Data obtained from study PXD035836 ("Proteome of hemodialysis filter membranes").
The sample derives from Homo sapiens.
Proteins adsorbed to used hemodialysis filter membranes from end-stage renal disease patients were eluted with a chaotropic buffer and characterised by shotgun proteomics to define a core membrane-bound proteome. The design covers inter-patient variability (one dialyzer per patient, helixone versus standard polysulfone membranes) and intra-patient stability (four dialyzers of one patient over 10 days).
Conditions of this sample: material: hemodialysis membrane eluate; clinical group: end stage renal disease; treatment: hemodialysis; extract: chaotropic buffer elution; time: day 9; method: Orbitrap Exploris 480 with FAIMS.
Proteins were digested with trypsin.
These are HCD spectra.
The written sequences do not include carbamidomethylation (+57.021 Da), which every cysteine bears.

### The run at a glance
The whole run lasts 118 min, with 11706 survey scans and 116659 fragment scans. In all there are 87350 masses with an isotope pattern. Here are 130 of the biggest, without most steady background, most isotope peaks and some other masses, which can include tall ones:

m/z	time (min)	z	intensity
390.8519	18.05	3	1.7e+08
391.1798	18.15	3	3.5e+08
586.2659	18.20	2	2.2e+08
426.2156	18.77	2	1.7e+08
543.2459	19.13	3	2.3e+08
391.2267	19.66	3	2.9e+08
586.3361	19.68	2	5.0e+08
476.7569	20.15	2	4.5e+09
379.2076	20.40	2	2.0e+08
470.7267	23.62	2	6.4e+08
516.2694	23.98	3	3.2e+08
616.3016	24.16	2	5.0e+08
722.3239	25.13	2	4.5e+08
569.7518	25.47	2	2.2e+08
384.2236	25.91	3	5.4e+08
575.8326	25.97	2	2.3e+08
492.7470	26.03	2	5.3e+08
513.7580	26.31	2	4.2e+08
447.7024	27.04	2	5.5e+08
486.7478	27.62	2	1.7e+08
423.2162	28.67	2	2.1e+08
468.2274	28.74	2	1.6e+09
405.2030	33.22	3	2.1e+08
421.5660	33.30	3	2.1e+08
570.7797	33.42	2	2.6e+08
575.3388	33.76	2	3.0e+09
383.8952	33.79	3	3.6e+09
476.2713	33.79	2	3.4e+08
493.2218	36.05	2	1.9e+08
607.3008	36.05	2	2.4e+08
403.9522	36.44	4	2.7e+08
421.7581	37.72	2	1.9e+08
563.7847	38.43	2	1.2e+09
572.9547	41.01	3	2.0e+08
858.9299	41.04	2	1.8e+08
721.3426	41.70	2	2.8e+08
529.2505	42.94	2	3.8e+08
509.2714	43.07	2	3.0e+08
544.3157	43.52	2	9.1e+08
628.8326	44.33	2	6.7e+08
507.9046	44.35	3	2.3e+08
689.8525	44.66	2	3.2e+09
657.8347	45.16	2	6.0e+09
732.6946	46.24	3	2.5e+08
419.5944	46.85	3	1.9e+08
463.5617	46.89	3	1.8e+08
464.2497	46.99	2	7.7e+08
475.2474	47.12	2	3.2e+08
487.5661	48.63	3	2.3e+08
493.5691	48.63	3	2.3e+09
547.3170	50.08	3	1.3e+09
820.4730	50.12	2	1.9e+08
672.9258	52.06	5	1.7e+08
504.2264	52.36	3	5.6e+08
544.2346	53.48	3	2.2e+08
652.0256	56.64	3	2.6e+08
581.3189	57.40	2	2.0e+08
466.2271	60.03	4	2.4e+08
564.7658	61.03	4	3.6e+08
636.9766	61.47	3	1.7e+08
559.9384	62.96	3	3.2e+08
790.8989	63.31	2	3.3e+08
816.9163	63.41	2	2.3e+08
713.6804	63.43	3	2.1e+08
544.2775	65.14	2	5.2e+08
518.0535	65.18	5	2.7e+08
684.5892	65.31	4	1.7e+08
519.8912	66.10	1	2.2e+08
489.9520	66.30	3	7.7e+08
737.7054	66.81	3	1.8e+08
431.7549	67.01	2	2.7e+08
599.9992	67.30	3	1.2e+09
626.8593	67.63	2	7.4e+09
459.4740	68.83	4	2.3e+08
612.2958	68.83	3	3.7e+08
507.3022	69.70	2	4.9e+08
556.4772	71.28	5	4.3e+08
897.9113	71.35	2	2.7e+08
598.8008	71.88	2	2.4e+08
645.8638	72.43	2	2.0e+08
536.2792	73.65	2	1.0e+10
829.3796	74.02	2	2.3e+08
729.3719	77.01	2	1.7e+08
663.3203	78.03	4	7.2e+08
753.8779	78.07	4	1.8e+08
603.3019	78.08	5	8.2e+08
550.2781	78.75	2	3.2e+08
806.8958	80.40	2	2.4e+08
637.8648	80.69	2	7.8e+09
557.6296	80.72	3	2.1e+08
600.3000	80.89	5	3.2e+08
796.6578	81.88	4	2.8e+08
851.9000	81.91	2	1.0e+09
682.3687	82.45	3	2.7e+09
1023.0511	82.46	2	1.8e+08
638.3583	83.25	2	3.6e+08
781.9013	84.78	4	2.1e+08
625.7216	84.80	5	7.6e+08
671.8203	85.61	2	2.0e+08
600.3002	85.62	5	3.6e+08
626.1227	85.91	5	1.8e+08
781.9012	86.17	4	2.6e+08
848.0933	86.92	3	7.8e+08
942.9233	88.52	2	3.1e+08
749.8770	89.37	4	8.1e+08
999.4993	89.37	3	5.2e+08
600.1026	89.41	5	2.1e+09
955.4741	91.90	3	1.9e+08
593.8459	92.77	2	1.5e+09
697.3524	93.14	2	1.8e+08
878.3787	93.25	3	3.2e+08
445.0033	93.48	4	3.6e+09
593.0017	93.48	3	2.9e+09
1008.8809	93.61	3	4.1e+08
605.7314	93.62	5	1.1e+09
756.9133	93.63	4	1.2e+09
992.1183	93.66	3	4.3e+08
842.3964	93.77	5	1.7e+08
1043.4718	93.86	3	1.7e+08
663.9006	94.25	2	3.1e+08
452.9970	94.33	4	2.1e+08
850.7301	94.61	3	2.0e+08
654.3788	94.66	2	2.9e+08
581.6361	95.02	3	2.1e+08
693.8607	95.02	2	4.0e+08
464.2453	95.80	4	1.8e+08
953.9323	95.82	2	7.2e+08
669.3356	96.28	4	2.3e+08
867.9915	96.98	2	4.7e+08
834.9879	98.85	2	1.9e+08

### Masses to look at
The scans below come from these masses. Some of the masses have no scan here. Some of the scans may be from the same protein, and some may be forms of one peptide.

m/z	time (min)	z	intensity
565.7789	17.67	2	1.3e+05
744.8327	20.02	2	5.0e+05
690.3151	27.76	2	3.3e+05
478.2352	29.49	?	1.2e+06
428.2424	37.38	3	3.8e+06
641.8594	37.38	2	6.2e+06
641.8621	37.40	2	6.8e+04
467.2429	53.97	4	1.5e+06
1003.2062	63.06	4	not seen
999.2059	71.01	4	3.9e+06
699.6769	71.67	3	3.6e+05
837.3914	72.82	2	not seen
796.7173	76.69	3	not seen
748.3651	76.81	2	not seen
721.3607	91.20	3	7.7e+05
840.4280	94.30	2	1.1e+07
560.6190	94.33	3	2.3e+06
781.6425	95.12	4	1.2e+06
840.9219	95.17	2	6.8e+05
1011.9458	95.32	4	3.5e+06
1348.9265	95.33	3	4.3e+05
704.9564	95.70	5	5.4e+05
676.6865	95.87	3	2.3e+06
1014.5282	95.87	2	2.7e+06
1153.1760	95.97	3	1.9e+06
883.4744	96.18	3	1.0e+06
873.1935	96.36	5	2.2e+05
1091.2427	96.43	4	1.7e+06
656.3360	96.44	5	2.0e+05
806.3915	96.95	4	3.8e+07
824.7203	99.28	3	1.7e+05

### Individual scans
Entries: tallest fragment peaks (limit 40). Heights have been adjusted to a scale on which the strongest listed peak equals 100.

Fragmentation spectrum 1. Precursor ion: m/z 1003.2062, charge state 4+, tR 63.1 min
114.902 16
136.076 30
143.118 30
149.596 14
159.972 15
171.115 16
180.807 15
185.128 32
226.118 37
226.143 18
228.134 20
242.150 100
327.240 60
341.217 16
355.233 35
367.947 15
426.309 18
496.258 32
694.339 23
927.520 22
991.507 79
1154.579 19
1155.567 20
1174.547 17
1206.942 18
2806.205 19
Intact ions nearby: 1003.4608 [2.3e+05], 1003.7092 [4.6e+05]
Candidates, best first:
* LAGIVQPNDGQCHVGSDNHYSASTTMDYPSLGLM(ox)TEK [possible, 60%]
Fragment annotation:
mz,ion
136.08,imm(Y)
185.13,b2
226.12,int. QP
228.13,int. VQ
242.15,b3
327.24,a4
341.22,int. IVQ
355.23,b4
496.26,y9++
694.34,y6
991.51,y9
1154.58,y10

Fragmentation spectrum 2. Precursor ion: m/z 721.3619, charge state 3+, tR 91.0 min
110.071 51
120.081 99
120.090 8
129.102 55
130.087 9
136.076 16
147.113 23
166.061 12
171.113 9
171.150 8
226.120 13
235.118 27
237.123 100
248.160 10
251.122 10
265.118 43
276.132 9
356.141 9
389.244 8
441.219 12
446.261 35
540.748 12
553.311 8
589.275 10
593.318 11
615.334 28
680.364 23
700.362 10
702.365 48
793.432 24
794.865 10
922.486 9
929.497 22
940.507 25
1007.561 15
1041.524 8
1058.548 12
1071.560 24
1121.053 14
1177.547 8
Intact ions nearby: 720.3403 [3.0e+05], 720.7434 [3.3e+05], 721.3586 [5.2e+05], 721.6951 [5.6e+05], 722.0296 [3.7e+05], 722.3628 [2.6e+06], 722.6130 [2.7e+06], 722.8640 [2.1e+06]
Candidates, best first:
* QMVVLEEEFQNISPEELK [probable, 90%]
Fragment annotation:
mz,ion
120.08,imm(F)
129.10,y1-H2O
130.09,y1-NH3
147.11,y1
389.24,y3
441.22,b4-NH3
553.31,b5-H2O
615.33,y5
700.36,b6
702.37,y6
929.50,y8

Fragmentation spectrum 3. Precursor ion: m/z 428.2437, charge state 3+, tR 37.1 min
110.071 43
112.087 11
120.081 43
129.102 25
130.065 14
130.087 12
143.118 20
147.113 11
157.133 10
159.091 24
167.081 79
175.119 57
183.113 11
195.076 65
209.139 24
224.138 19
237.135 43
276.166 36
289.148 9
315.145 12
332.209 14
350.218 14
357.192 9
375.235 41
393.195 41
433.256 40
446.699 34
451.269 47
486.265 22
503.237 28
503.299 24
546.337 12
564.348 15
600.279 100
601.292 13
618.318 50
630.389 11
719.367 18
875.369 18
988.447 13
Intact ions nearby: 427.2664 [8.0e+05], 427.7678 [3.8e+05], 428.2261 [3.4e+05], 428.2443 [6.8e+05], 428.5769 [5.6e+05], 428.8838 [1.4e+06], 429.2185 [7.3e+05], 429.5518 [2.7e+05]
Candidates, best first:
* HVLTLTDQVTR [confident, 99%]
Fragment annotation:
mz,ion
110.07,imm(H)
112.09,imm(R-NH3)
175.12,y1
209.14,a2
237.14,b2
276.17,y2
332.21,b3-H2O
350.22,b3
375.24,y3
433.26,b4-H2O
451.27,b4
486.27,y4-NH3
503.30,y4
546.34,b5-H2O
564.35,b5
601.29,y5-NH3
618.32,y5
719.37,y6

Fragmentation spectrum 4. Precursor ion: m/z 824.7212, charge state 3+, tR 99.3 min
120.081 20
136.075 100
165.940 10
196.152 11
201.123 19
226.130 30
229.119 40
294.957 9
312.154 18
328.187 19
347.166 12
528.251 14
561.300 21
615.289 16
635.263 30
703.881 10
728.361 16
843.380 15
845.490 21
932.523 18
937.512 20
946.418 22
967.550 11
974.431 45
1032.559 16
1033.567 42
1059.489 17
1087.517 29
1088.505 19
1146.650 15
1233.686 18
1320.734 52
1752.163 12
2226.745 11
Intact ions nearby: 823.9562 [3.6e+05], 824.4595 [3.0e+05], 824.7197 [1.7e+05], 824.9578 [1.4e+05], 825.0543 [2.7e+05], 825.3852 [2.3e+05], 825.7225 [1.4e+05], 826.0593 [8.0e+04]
Candidates, best first:
* QVEDYPVDIYYLMDLSYSMK [probable, 90%]
Fragment annotation:
mz,ion
136.08,imm(Y)
312.15,int. PVD
328.19,int. VDI
528.25,y4
615.29,y5
635.26,b5
728.36,y6
843.38,y7
946.42,b8
974.43,y8
1059.49,b9
1087.52,y9

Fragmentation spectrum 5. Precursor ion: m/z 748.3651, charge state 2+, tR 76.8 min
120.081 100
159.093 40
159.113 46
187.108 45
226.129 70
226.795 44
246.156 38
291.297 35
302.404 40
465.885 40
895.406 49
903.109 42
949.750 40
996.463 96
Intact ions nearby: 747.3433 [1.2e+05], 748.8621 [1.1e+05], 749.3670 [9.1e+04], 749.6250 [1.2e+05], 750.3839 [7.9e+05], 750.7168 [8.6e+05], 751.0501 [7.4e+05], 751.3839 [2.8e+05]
Candidates, best first:
* SVAELTQQMFDAR [probable, 90%]
Fragment annotation:
mz,ion
120.08,imm(F)
159.11,a2
187.11,b2
246.16,y2
895.41,y7
996.46,y8

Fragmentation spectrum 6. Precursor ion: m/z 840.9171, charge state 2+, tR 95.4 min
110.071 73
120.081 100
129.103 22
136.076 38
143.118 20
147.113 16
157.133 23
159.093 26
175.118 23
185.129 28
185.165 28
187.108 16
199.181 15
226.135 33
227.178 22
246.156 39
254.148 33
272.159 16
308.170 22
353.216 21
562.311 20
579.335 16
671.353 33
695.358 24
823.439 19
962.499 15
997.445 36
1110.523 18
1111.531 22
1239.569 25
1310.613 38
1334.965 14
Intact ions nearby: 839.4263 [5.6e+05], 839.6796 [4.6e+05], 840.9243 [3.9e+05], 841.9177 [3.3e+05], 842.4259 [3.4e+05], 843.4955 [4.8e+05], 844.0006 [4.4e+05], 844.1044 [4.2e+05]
Candidates, best first:
* ALSVAELTQ(deam)QMFDAR [possible, 45%]
* ALSVAELTQQ(deam)MFDAR [possible, 45%]
Fragment annotation, assuming the first:
mz,ion
120.08,imm(F)
157.13,a2
175.12,y1
185.13,b2
187.11,int. SV
246.16,y2
254.15,b3-H2O
272.16,b3
353.22,b4-H2O
997.45,y8
1110.52,y9
1111.53,y9 13C
1239.57,y10
1310.61,y11

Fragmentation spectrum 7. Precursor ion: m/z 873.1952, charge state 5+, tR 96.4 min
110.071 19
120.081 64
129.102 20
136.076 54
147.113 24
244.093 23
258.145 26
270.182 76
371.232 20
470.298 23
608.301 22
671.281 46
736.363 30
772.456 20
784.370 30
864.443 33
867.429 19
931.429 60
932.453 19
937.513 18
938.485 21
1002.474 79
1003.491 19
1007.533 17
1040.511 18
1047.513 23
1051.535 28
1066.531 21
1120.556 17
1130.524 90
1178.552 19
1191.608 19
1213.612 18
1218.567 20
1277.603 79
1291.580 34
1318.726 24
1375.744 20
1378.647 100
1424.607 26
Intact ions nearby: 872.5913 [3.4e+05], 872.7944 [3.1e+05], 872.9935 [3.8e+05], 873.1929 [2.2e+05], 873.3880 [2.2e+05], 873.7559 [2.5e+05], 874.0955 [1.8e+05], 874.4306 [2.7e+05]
Candidates, best first:
* AFVHWYTSEGMDINEFGEAENNIHDLVSEYQQFQDAK [possible, 60%]
Fragment annotation:
mz,ion
110.07,imm(H)
120.08,imm(F)
129.10,y1-H2O
136.08,imm(Y)
147.11,y1
608.30,y5
736.36,y6
1291.58,y22++
1424.61,b12
Probably mixed in: LGVVTFQAFIDFM(ox)SR (2+), giving b3 270.18, b5 470.30, y5 671.28, y6 784.37, y7 931.43, y8 1002.47, y9 1130.52, y10 1277.60, y11 1378.65

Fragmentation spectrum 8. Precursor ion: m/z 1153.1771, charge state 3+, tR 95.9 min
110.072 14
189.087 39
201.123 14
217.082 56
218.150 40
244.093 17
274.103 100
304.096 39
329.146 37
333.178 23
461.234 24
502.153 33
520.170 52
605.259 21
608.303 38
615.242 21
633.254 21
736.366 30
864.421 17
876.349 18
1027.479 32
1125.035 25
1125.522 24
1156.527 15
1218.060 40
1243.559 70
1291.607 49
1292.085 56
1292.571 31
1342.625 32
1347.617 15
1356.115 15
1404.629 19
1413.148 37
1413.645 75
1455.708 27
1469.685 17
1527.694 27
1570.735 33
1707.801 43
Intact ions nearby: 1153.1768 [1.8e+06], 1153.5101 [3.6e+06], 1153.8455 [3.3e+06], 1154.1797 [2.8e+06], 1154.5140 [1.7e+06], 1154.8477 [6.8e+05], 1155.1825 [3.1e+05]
Candidates, best first:
* SEGMDINEFGEAENNIHDLVSEYQQFQDAK [confident, 99%]
Fragment annotation:
mz,ion
110.07,imm(H)
189.09,a2
201.12,y2-NH3
217.08,b2
218.15,y2
244.09,int. NE
274.10,b3
304.10,int. GMD
333.18,y3
461.23,y4
502.15,b5-H2O
520.17,b5
605.26,a6
608.30,y5
615.24,b6-H2O
633.25,b6
736.37,y6
864.42,y7
876.35,b8
1027.48,y8
1125.04,y19++
1156.53,y9
1218.06,y21++
1243.56,y10
1291.61,y22++
1342.63,y11
1347.62,y23-NH3++
1356.12,y23++
1404.63,y24-NH3++
1413.15,y24++
1413.65,y24++ 13C
1455.71,y12
1469.69,y25++
1570.74,y13
1707.80,y14

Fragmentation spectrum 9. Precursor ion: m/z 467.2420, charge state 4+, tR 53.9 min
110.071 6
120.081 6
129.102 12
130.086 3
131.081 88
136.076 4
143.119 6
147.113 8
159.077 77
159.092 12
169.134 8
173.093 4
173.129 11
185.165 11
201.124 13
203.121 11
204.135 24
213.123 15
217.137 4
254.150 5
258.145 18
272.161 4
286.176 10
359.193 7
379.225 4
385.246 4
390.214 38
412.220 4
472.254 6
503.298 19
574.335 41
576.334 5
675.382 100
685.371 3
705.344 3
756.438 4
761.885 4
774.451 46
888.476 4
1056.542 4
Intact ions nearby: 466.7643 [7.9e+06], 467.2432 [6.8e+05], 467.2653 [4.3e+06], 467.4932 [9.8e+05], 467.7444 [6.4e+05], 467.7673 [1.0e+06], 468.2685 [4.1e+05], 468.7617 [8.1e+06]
Candidates, best first:
* VLMVETHNEIYDKFK [possible, 60%]
Fragment annotation:
mz,ion
110.07,imm(H)
120.08,imm(F)
129.10,y1-H2O
130.09,y1-NH3
136.08,imm(Y)
147.11,y1
185.17,a2
761.89,y12++
1056.54,y8

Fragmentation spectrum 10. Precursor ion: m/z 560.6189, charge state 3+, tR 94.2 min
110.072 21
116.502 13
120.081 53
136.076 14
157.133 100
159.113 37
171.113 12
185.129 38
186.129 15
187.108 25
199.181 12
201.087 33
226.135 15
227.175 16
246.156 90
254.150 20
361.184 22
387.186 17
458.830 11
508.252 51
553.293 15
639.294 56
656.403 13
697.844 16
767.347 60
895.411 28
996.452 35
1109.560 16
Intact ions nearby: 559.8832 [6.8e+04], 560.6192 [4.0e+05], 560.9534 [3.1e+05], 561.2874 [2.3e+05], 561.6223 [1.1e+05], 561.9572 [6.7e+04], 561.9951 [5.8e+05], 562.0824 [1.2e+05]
Relative to scan 5, the neutral mass is about 184.12 Da heavier. Recurring here: scan 5's y2, y7 and y8.
Candidates, best first:
* ALSVAELTQQMFDAR [confident, 99%]
Fragment annotation:
mz,ion
120.08,imm(F)
157.13,a2
159.11,int. SV-CO
171.11,int. VA
185.13,b2
187.11,int. SV
201.09,int. AE
246.16,y2
254.15,b3-H2O
361.18,y3
387.19,int. SVAE
508.25,y4
553.29,b6-H2O
639.29,y5
767.35,y6
895.41,y7
996.45,y8

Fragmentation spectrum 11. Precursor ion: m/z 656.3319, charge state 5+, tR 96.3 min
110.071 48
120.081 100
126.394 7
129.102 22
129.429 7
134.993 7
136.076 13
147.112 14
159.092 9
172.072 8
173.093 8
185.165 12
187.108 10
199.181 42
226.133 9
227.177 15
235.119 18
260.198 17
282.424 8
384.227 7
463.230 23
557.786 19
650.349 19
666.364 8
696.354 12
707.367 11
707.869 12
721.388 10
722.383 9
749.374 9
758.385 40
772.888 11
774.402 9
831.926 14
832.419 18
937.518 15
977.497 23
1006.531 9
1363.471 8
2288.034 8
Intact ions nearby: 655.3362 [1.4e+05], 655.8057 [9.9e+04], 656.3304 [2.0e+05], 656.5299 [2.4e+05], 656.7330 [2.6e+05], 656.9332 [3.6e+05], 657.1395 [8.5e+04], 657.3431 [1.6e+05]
Candidates, best first:
* HPDLPLAVYHVSGEFAMLWHGAQAGAFDLK [probable, 90%]
Fragment annotation:
mz,ion
110.07,imm(H)
120.08,imm(F)
129.10,y1-H2O
136.08,imm(Y)
147.11,y1
159.09,imm(W)
187.11,int. VS
235.12,b2
260.20,y2
463.23,b4
557.79,y11++
650.35,y6
707.37,y13++
707.87,y13++ 13C
721.39,y7
749.37,b14-H2O++
758.39,b14++
772.89,y14++
831.93,b15++
832.42,y8-NH3
977.50,y10
1006.53,b9

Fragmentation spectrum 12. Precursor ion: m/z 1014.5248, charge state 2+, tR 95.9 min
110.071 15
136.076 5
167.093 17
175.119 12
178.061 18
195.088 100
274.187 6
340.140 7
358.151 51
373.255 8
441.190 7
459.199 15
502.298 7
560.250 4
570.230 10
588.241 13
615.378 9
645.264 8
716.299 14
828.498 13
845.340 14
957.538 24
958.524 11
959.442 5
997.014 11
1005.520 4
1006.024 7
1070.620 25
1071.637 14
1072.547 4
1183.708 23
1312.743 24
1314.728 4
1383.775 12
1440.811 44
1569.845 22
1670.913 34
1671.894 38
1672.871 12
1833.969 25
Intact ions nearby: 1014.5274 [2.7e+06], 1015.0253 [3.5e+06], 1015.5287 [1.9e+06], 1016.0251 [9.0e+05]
Candidates, best first:
* GHYTEGAELIENVLEVVR [confident, 99%]
Fragment annotation:
mz,ion
110.07,imm(H)
136.08,imm(Y)
167.09,a2
175.12,y1
195.09,b2
274.19,y2
340.14,b3-H2O
358.15,b3
373.26,y3
441.19,b4-H2O
459.20,b4
502.30,y4
560.25,a5
570.23,b5-H2O
588.24,b5
615.38,y5
645.26,b6
716.30,b7
828.50,y7
845.34,b8
957.54,y8
1005.52,prec-H2O++
1006.02,prec-H2O++ 13C
1070.62,y9
1183.71,y10
1312.74,y11
1383.78,y12
1440.81,y13
1569.85,y14
1670.91,y15
1833.97,y16

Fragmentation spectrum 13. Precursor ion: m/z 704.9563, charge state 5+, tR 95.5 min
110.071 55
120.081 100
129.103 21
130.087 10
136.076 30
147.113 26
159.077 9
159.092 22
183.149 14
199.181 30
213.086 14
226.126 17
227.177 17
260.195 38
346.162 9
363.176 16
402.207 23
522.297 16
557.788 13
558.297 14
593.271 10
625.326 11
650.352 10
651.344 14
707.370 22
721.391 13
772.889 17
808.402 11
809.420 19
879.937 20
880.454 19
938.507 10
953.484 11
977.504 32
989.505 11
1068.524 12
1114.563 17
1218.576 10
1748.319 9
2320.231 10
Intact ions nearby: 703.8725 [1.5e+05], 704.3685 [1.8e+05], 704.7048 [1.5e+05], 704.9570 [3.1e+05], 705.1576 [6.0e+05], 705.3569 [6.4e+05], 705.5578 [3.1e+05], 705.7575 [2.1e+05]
Against scan 11, this peptide measures about 243.12 Da heavier. The peaks in common include that scan's y1, y2, y6, y7, y10, y11++, y13++ and y14++. Shifted by that mass, divided by the ion's charge: that scan's b14++ to 879.94 (b16++ here), b15++ to 953.48 (b17++ here).
Candidates, best first:
* DKHPDLPLAVYHVSGEFAMLWHGAQAGAFDLK [probable, 90%]
Fragment annotation:
mz,ion
110.07,imm(H)
120.08,imm(F)
129.10,y1-H2O
130.09,y1-NH3
136.08,imm(Y)
147.11,y1
159.09,imm(W)
213.09,int. PD
260.20,y2
363.18,b3-H2O
402.21,b7++
522.30,y4
557.79,y11++
593.27,b5
625.33,b11++
650.35,y6
707.37,y13++
721.39,y7
772.89,y14++
808.40,y15++
879.94,b16++
953.48,b17++
977.50,y10
1114.56,y11

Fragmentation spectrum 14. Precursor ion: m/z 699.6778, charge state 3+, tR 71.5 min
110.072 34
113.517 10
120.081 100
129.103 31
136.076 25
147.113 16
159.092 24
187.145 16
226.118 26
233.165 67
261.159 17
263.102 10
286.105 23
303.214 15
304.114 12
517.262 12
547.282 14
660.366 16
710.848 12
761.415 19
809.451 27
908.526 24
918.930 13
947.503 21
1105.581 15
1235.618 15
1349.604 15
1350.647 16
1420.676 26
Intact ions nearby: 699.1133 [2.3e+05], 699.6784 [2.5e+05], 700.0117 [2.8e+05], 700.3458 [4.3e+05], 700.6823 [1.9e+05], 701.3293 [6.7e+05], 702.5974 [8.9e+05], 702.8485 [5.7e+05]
Candidates, best first:
* LFDSTIADEGTWTLEDRK [confident, 99%]
Fragment annotation:
mz,ion
120.08,imm(F)
129.10,y1-H2O
147.11,y1
159.09,imm(W)
233.17,a2
261.16,b2
263.10,int. FD
286.11,int. DST-H2O
303.21,y2
304.11,int. DST
547.28,y4
660.37,y5
710.85,y12++
761.42,y6
918.93,y16++
947.50,y7
1420.68,y12

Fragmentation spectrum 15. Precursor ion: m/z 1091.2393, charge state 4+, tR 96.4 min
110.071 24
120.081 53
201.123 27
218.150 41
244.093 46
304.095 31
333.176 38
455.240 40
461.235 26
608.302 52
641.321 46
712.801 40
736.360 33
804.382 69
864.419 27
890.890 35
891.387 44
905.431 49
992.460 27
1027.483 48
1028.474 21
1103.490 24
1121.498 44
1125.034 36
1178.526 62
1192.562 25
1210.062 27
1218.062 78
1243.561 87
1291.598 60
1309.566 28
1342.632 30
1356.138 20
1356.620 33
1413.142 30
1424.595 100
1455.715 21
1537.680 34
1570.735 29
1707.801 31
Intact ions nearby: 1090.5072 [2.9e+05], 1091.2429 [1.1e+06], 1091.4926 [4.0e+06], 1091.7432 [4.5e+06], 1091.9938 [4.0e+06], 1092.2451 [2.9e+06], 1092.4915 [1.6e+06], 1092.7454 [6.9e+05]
Compared with scan 8, the neutral mass is about 904.42 Da heavier. Recurring here: that scan's y11, y12, y13, y14, y19++, y21++, y22++ and y24++. Shifted by that mass: scan 8's b2 to 1121.50 (b9 here), b3 to 1178.53 (b10 here), b5 to 1424.60 (b12 here), b6 to 1537.68 (b13 here).
Candidates, best first:
* AFVHWYTSEGMDINEFGEAENNIHDLVSEYQQFQDAK [confident, 99%]
Fragment annotation:
mz,ion
110.07,imm(H)
120.08,imm(F)
201.12,y2-NH3
218.15,y2
244.09,int. NE
304.10,int. GMD
333.18,y3
455.24,b4
461.24,y4
608.30,y5
641.32,b5
712.80,b12++
736.36,y6
804.38,b6
864.42,y7
890.89,b15++
891.39,b15++ 13C
905.43,b7
992.46,b8
1027.48,y8
1103.49,b9-H2O
1121.50,b9
1125.03,y19++
1178.53,b10
1218.06,y21++
1243.56,y10
1291.60,y22++
1309.57,b11
1342.63,y11
1413.14,y24++
1424.60,b12
1455.72,y12
1537.68,b13
1570.74,y13
1707.80,y14

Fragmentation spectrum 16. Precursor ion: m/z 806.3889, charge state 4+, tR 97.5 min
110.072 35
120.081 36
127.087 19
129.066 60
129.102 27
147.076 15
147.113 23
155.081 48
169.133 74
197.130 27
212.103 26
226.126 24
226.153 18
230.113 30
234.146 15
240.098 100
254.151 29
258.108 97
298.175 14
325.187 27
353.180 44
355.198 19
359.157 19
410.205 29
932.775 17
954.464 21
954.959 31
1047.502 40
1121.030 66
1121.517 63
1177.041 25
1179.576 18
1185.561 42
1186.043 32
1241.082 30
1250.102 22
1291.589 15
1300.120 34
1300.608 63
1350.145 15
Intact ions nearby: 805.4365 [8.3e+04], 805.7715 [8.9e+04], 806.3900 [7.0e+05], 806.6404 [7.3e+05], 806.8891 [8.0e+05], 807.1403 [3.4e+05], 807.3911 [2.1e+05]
Candidates, best first:
* EQLGPVTQEFWDNLEKETEGLRQ(deam)EMSK [likely, 70%]
* EQLGPVTQEFWDN(deam)LEKETEGLRQEMSK [unlikely, 10%]
Fragment annotation, assuming the first:
mz,ion
120.08,imm(F)
127.09,int. GP-CO
129.10,y1-H2O
147.11,y1
155.08,int. GP
169.13,int. PV-CO
197.13,int. PV
230.11,a2
234.15,y2
240.10,b2-H2O
254.15,int. GPV
258.11,b2
353.18,b3-H2O
355.20,int. GPVT
359.16,int. TQE
410.21,b4-H2O
954.46,y16++
954.96,y16++ 13C
1047.50,y17++
1121.03,y18++
1177.04,y19-NH3++
1179.58,y10
1185.56,y19++
1241.08,y20-NH3++
1291.59,y11-NH3
1300.12,y21++

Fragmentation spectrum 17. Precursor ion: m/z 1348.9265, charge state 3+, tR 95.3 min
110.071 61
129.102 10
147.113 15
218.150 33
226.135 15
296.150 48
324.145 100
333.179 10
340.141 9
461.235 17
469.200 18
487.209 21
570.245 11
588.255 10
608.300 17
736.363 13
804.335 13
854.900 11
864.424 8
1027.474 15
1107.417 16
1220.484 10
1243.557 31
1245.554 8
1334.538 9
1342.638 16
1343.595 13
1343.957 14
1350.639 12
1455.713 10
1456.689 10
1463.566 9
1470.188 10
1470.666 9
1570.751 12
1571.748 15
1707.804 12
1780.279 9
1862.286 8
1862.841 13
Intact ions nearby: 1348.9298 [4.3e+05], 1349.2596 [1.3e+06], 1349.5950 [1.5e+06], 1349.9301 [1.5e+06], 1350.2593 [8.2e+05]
Compared with scan 15, the neutral mass is about 317.17 Da lighter. The peaks in common include that scan's y6, y7, y8, y10, y11, y12, y13 and y14. Moved by the same mass: that scan's b5 to 324.15 (b2 here), b6 to 487.21 (b3 here), b7 to 588.26 (b4 here), b9 to 804.34 (b6 here), b12 to 1107.42 (b9 here).
Candidates, best first:
* HWYTSEGMDINEFGEAENNIHDLVSEYQQFQDAK [confident, 99%]
Fragment annotation:
mz,ion
110.07,imm(H)
129.10,y1-H2O
147.11,y1
218.15,y2
296.15,a2
324.15,b2
333.18,y3
461.24,y4
469.20,b3-H2O
487.21,b3
570.25,b4-H2O
588.26,b4
608.30,y5
736.36,y6
804.34,b6
864.42,y7
1027.47,y8
1107.42,b9
1220.48,b10
1243.56,y10
1334.54,b11
1342.64,y11
1455.71,y12
1463.57,b12
1570.75,y13
1571.75,y13 13C
1707.80,y14

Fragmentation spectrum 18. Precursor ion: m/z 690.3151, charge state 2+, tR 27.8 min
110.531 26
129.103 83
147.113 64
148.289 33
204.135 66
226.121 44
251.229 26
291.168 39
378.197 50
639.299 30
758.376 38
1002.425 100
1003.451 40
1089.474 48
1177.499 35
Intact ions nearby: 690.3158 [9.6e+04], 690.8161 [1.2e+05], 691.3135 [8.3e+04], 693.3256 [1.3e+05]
Candidates, best first:
* RFQYYEDSSGK [confident, 99%]
Fragment annotation:
mz,ion
129.10,y1-H2O
147.11,y1
204.14,y2
291.17,y3
378.20,y4
758.38,b5
1002.43,b7
1089.47,b8

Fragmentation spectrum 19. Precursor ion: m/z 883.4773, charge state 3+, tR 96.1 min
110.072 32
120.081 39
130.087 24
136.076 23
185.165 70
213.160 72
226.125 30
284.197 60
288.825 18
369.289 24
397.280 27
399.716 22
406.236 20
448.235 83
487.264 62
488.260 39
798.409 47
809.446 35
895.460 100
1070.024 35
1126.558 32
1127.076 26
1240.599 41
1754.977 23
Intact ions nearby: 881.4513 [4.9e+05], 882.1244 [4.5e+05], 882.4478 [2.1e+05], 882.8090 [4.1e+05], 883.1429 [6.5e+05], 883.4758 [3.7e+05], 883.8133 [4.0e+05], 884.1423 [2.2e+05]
Candidates, best first:
* LVALLNTLDRWIDETPPVDQPSR [probable, 90%]
Fragment annotation:
mz,ion
185.17,a2
213.16,b2
284.20,b3
369.29,a4
397.28,b4
448.24,y8++
487.26,y4
798.41,y7
895.46,y8
1070.02,y18++
1126.56,y19++

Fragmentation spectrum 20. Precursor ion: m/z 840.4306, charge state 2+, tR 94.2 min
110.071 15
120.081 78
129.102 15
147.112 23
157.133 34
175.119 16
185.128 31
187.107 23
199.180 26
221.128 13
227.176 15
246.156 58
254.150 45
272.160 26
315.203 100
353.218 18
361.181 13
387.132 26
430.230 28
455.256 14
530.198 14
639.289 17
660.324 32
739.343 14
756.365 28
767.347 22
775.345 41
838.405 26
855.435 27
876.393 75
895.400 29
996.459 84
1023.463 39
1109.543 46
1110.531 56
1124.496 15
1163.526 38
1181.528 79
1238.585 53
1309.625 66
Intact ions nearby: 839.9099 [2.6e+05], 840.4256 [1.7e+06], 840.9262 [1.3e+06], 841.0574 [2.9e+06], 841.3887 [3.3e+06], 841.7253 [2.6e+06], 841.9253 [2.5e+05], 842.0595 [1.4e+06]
The same neutral mass as scan 10, in a different charge state and at about the same time. Recurring here: that scan's b2, y2, y3, y5, y6, y7 and y8.
Candidates, best first:
* ALSVAELTQQMFDAR [confident, 99%]
Fragment annotation:
mz,ion
120.08,imm(F)
157.13,a2
175.12,y1
185.13,b2
187.11,int. SV
246.16,y2
254.15,b3-H2O
272.16,b3
353.22,b4-H2O
361.18,y3
639.29,y5
767.35,y6
895.40,y7
996.46,y8
1109.54,y9
1238.59,y10
1309.63,y11

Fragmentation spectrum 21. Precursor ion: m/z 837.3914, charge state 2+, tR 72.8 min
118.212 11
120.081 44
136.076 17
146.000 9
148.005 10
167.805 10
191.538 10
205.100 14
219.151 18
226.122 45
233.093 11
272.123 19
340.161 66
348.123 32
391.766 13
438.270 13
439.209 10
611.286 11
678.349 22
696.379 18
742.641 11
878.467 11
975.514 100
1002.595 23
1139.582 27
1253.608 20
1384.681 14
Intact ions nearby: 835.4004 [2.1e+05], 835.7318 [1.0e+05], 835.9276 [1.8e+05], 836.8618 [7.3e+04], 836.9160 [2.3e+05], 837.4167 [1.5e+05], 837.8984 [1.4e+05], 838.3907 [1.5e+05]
Candidates, best first:
* STTMDYPSLGLMTEK [probable, 90%]
Fragment annotation:
mz,ion
136.08,imm(Y)
272.12,b3-H2O
348.12,int. TMD
678.35,y6
878.47,y8
975.51,y9
1253.61,y11

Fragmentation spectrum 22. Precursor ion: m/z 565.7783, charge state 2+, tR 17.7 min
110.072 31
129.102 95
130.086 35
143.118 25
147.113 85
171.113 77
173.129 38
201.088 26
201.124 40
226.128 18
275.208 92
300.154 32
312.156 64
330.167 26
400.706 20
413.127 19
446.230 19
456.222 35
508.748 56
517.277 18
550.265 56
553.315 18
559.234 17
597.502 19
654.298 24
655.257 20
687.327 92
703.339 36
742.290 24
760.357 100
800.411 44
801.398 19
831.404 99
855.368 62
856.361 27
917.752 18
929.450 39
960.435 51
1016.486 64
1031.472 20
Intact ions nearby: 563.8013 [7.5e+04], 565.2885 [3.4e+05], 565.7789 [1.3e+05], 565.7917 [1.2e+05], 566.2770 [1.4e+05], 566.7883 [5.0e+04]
Candidates, best first:
* VAEAGGEASSPR [confident, 99%]
Fragment annotation:
mz,ion
143.12,a2
171.11,b2
300.15,b3
446.23,y4
517.28,y5
703.34,y7
760.36,y8
831.40,y9
960.44,y10
1031.47,y11

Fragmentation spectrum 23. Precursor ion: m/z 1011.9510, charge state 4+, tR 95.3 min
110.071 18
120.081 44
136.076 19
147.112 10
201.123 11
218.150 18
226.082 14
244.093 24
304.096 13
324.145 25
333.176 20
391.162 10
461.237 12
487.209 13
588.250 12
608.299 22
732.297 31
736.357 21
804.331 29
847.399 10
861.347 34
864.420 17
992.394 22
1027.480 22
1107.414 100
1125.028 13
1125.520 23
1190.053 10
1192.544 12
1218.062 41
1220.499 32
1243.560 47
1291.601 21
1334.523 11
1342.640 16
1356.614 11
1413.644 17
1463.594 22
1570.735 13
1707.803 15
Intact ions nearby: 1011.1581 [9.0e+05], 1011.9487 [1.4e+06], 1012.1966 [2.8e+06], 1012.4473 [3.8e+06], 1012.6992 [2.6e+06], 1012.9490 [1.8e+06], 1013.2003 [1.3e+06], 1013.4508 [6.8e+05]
The same neutral mass as scan 17, at another charge and at about the same time. The peaks in common include that scan's y5, y6, y7, y8, y10, y11, y13 and y14.
Candidates, best first:
* HWYTSEGMDINEFGEAENNIHDLVSEYQQFQDAK [confident, 99%]
Fragment annotation:
mz,ion
110.07,imm(H)
120.08,imm(F)
136.08,imm(Y)
147.11,y1
201.12,y2-NH3
218.15,y2
226.08,int. NE-H2O
244.09,int. NE
304.10,int. GMD
324.15,b2
333.18,y3
391.16,int. NEF
461.24,y4
487.21,b3
588.25,b4
608.30,y5
732.30,b12++
736.36,y6
804.33,b6
847.40,y7-NH3
861.35,b7
864.42,y7
992.39,b8
1027.48,y8
1107.41,b9
1125.03,y19++
1125.52,y19++ 13C
1218.06,y21++
1220.50,b10
1243.56,y10
1291.60,y22++
1334.52,b11
1342.64,y11
1463.59,b12
1570.74,y13
1707.80,y14

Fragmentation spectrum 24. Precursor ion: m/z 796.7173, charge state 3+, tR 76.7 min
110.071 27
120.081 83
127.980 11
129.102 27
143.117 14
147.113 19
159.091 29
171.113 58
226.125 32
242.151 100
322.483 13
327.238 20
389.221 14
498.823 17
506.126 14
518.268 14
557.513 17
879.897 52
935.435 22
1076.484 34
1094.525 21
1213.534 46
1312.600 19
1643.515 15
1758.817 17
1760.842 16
Candidates, best first:
* LGALFQPDSFVHGNSGAGN(deam)NWAK [possible, 55%]
* LGALFQPDSFVHGN(deam)SGAGNNWAK [unlikely, 25%]
* LGALFQPDSFVHGNSGAGNN(deam)WAK [unlikely, 5%]
Fragment annotation, assuming the first:
mz,ion
110.07,imm(H)
120.08,imm(F)
129.10,y1-H2O
143.12,a2
147.11,y1
159.09,imm(W)
171.11,b2
242.15,b3
389.22,int. LFQ
518.27,y4
879.90,y17++
1076.48,y11
1213.53,y12
1312.60,y13

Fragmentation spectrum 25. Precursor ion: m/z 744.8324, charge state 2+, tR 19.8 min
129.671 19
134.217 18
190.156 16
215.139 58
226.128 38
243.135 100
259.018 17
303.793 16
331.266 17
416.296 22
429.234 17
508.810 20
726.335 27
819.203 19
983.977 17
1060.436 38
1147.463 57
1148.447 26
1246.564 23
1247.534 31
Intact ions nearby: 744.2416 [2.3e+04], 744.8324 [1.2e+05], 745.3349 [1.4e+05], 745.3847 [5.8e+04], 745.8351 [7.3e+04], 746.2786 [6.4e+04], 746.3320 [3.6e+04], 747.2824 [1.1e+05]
Candidates, best first:
* LEVSSSCGPQCHK [probable, 90%]
Fragment annotation:
mz,ion
215.14,a2
243.14,b2
429.23,b4
726.34,y6
1060.44,y9
1147.46,y10

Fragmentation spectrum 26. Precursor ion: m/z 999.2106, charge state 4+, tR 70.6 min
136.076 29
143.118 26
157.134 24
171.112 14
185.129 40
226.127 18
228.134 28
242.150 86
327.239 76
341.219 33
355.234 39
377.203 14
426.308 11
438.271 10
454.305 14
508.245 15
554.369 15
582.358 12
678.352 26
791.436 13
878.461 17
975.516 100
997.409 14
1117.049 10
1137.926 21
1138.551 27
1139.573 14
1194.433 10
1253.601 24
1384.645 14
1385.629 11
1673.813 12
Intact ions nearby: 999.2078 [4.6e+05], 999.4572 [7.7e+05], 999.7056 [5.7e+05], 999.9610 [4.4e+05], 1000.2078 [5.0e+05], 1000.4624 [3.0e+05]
Compared with scan 21, this peptide measures about 2320.05 Da heavier. The peaks in common include scan 21's y6, y8 and y9.
Candidates, best first:
* LAGIVQPNDGQCHVGSDNHYSASTTMDYPSLGLMTEK [probable, 90%]
Fragment annotation:
mz,ion
136.08,imm(Y)
143.12,int. GI-CO
157.13,a2
171.11,int. GI
185.13,b2
228.13,int. VQ
242.15,b3
327.24,a4
341.22,int. IVQ
355.23,b4
377.20,y3
426.31,a5
438.27,int. IVQP
454.31,b5
508.25,y4
554.37,a6
582.36,b6
678.35,y6
791.44,y7
878.46,y8
975.52,y9
1253.60,b12
1384.65,y12

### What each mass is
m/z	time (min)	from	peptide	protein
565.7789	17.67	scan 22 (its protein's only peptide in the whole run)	VAEAGGEASSPR	DOK2 (rests on one peptide)
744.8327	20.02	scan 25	LEVSSSCGPQCHK	PRSS23
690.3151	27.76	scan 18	RFQYYEDSSGK	ITGB3
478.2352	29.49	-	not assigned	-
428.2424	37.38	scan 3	HVLTLTDQVTR	ITGB3
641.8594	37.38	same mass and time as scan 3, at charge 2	HVLTLTDQVTR	ITGB3
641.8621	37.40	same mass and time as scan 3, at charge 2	HVLTLTDQVTR	ITGB3
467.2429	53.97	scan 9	VLMVETHNEIYDKFK (uncertain)	TGFB1, if the peptide is right
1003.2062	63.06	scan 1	LAGIVQPNDGQCHVGSDNHYSASTTMDYPSLGLM(ox)TEK (uncertain)	ITGB3, if the peptide is right
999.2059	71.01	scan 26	LAGIVQPNDGQCHVGSDNHYSASTTMDYPSLGLMTEK	ITGB3
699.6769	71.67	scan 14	LFDSTIADEGTWTLEDRK	NUDCD2
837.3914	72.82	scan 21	STTMDYPSLGLMTEK	ITGB3
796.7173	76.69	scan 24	LGALFQPDSFVHGNSGAGN(deam)NWAK (site uncertain)	TUBB1
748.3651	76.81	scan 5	SVAELTQQMFDAR	TUBB1
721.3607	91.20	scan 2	QMVVLEEEFQNISPEELK	GMFG
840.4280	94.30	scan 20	ALSVAELTQQMFDAR	TUBB1
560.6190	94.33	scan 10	ALSVAELTQQMFDAR	TUBB1
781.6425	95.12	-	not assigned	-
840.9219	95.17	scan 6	ALSVAELTQ(deam)QMFDAR (site uncertain)	TUBB1
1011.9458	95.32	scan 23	HWYTSEGMDINEFGEAENNIHDLVSEYQQFQDAK	TUBB1
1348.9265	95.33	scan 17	HWYTSEGMDINEFGEAENNIHDLVSEYQQFQDAK	TUBB1
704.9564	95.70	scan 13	DKHPDLPLAVYHVSGEFAMLWHGAQAGAFDLK	ALAD
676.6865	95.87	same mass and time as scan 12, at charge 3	GHYTEGAELIENVLEVVR	TUBB1
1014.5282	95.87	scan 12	GHYTEGAELIENVLEVVR	TUBB1
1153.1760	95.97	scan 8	SEGMDINEFGEAENNIHDLVSEYQQFQDAK	TUBB1
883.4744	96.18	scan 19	LVALLNTLDRWIDETPPVDQPSR	PTPA
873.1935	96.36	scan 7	AFVHWYTSEGMDINEFGEAENNIHDLVSEYQQFQDAK (uncertain)	TUBB1, if the peptide is right
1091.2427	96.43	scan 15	AFVHWYTSEGMDINEFGEAENNIHDLVSEYQQFQDAK	TUBB1
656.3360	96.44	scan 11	HPDLPLAVYHVSGEFAMLWHGAQAGAFDLK	ALAD
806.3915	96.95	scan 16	EQLGPVTQEFWDNLEKETEGLRQ(deam)EMSK (uncertain)	APOA1, if the peptide is right
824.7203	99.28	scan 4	QVEDYPVDIYYLMDLSYSMK	ITGB3

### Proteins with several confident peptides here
- Scans 3, 4, 18, 21 and 26: 5 peptides of Integrin beta-3 (ITGB3, P05106). These scans cover residues 132-151, 218-228, 288-324 and 692-702 of its 788 residues. Scan 1 may belong here too.
- Scans 5, 6, 8, 10, 12, 15, 17, 20, 23 and 24: 7 peptides of Tubulin beta-1 chain (TUBB1, Q9H4B7). These scans cover residues 81-121, 283-297 and 393-429 of its 451 residues. Scan 7 may belong here too.
- Scans 11 and 13: 2 peptides of Delta-aminolevulinic acid dehydratase (ALAD, P13716). These scans cover residues 266-297 of its 330 residues.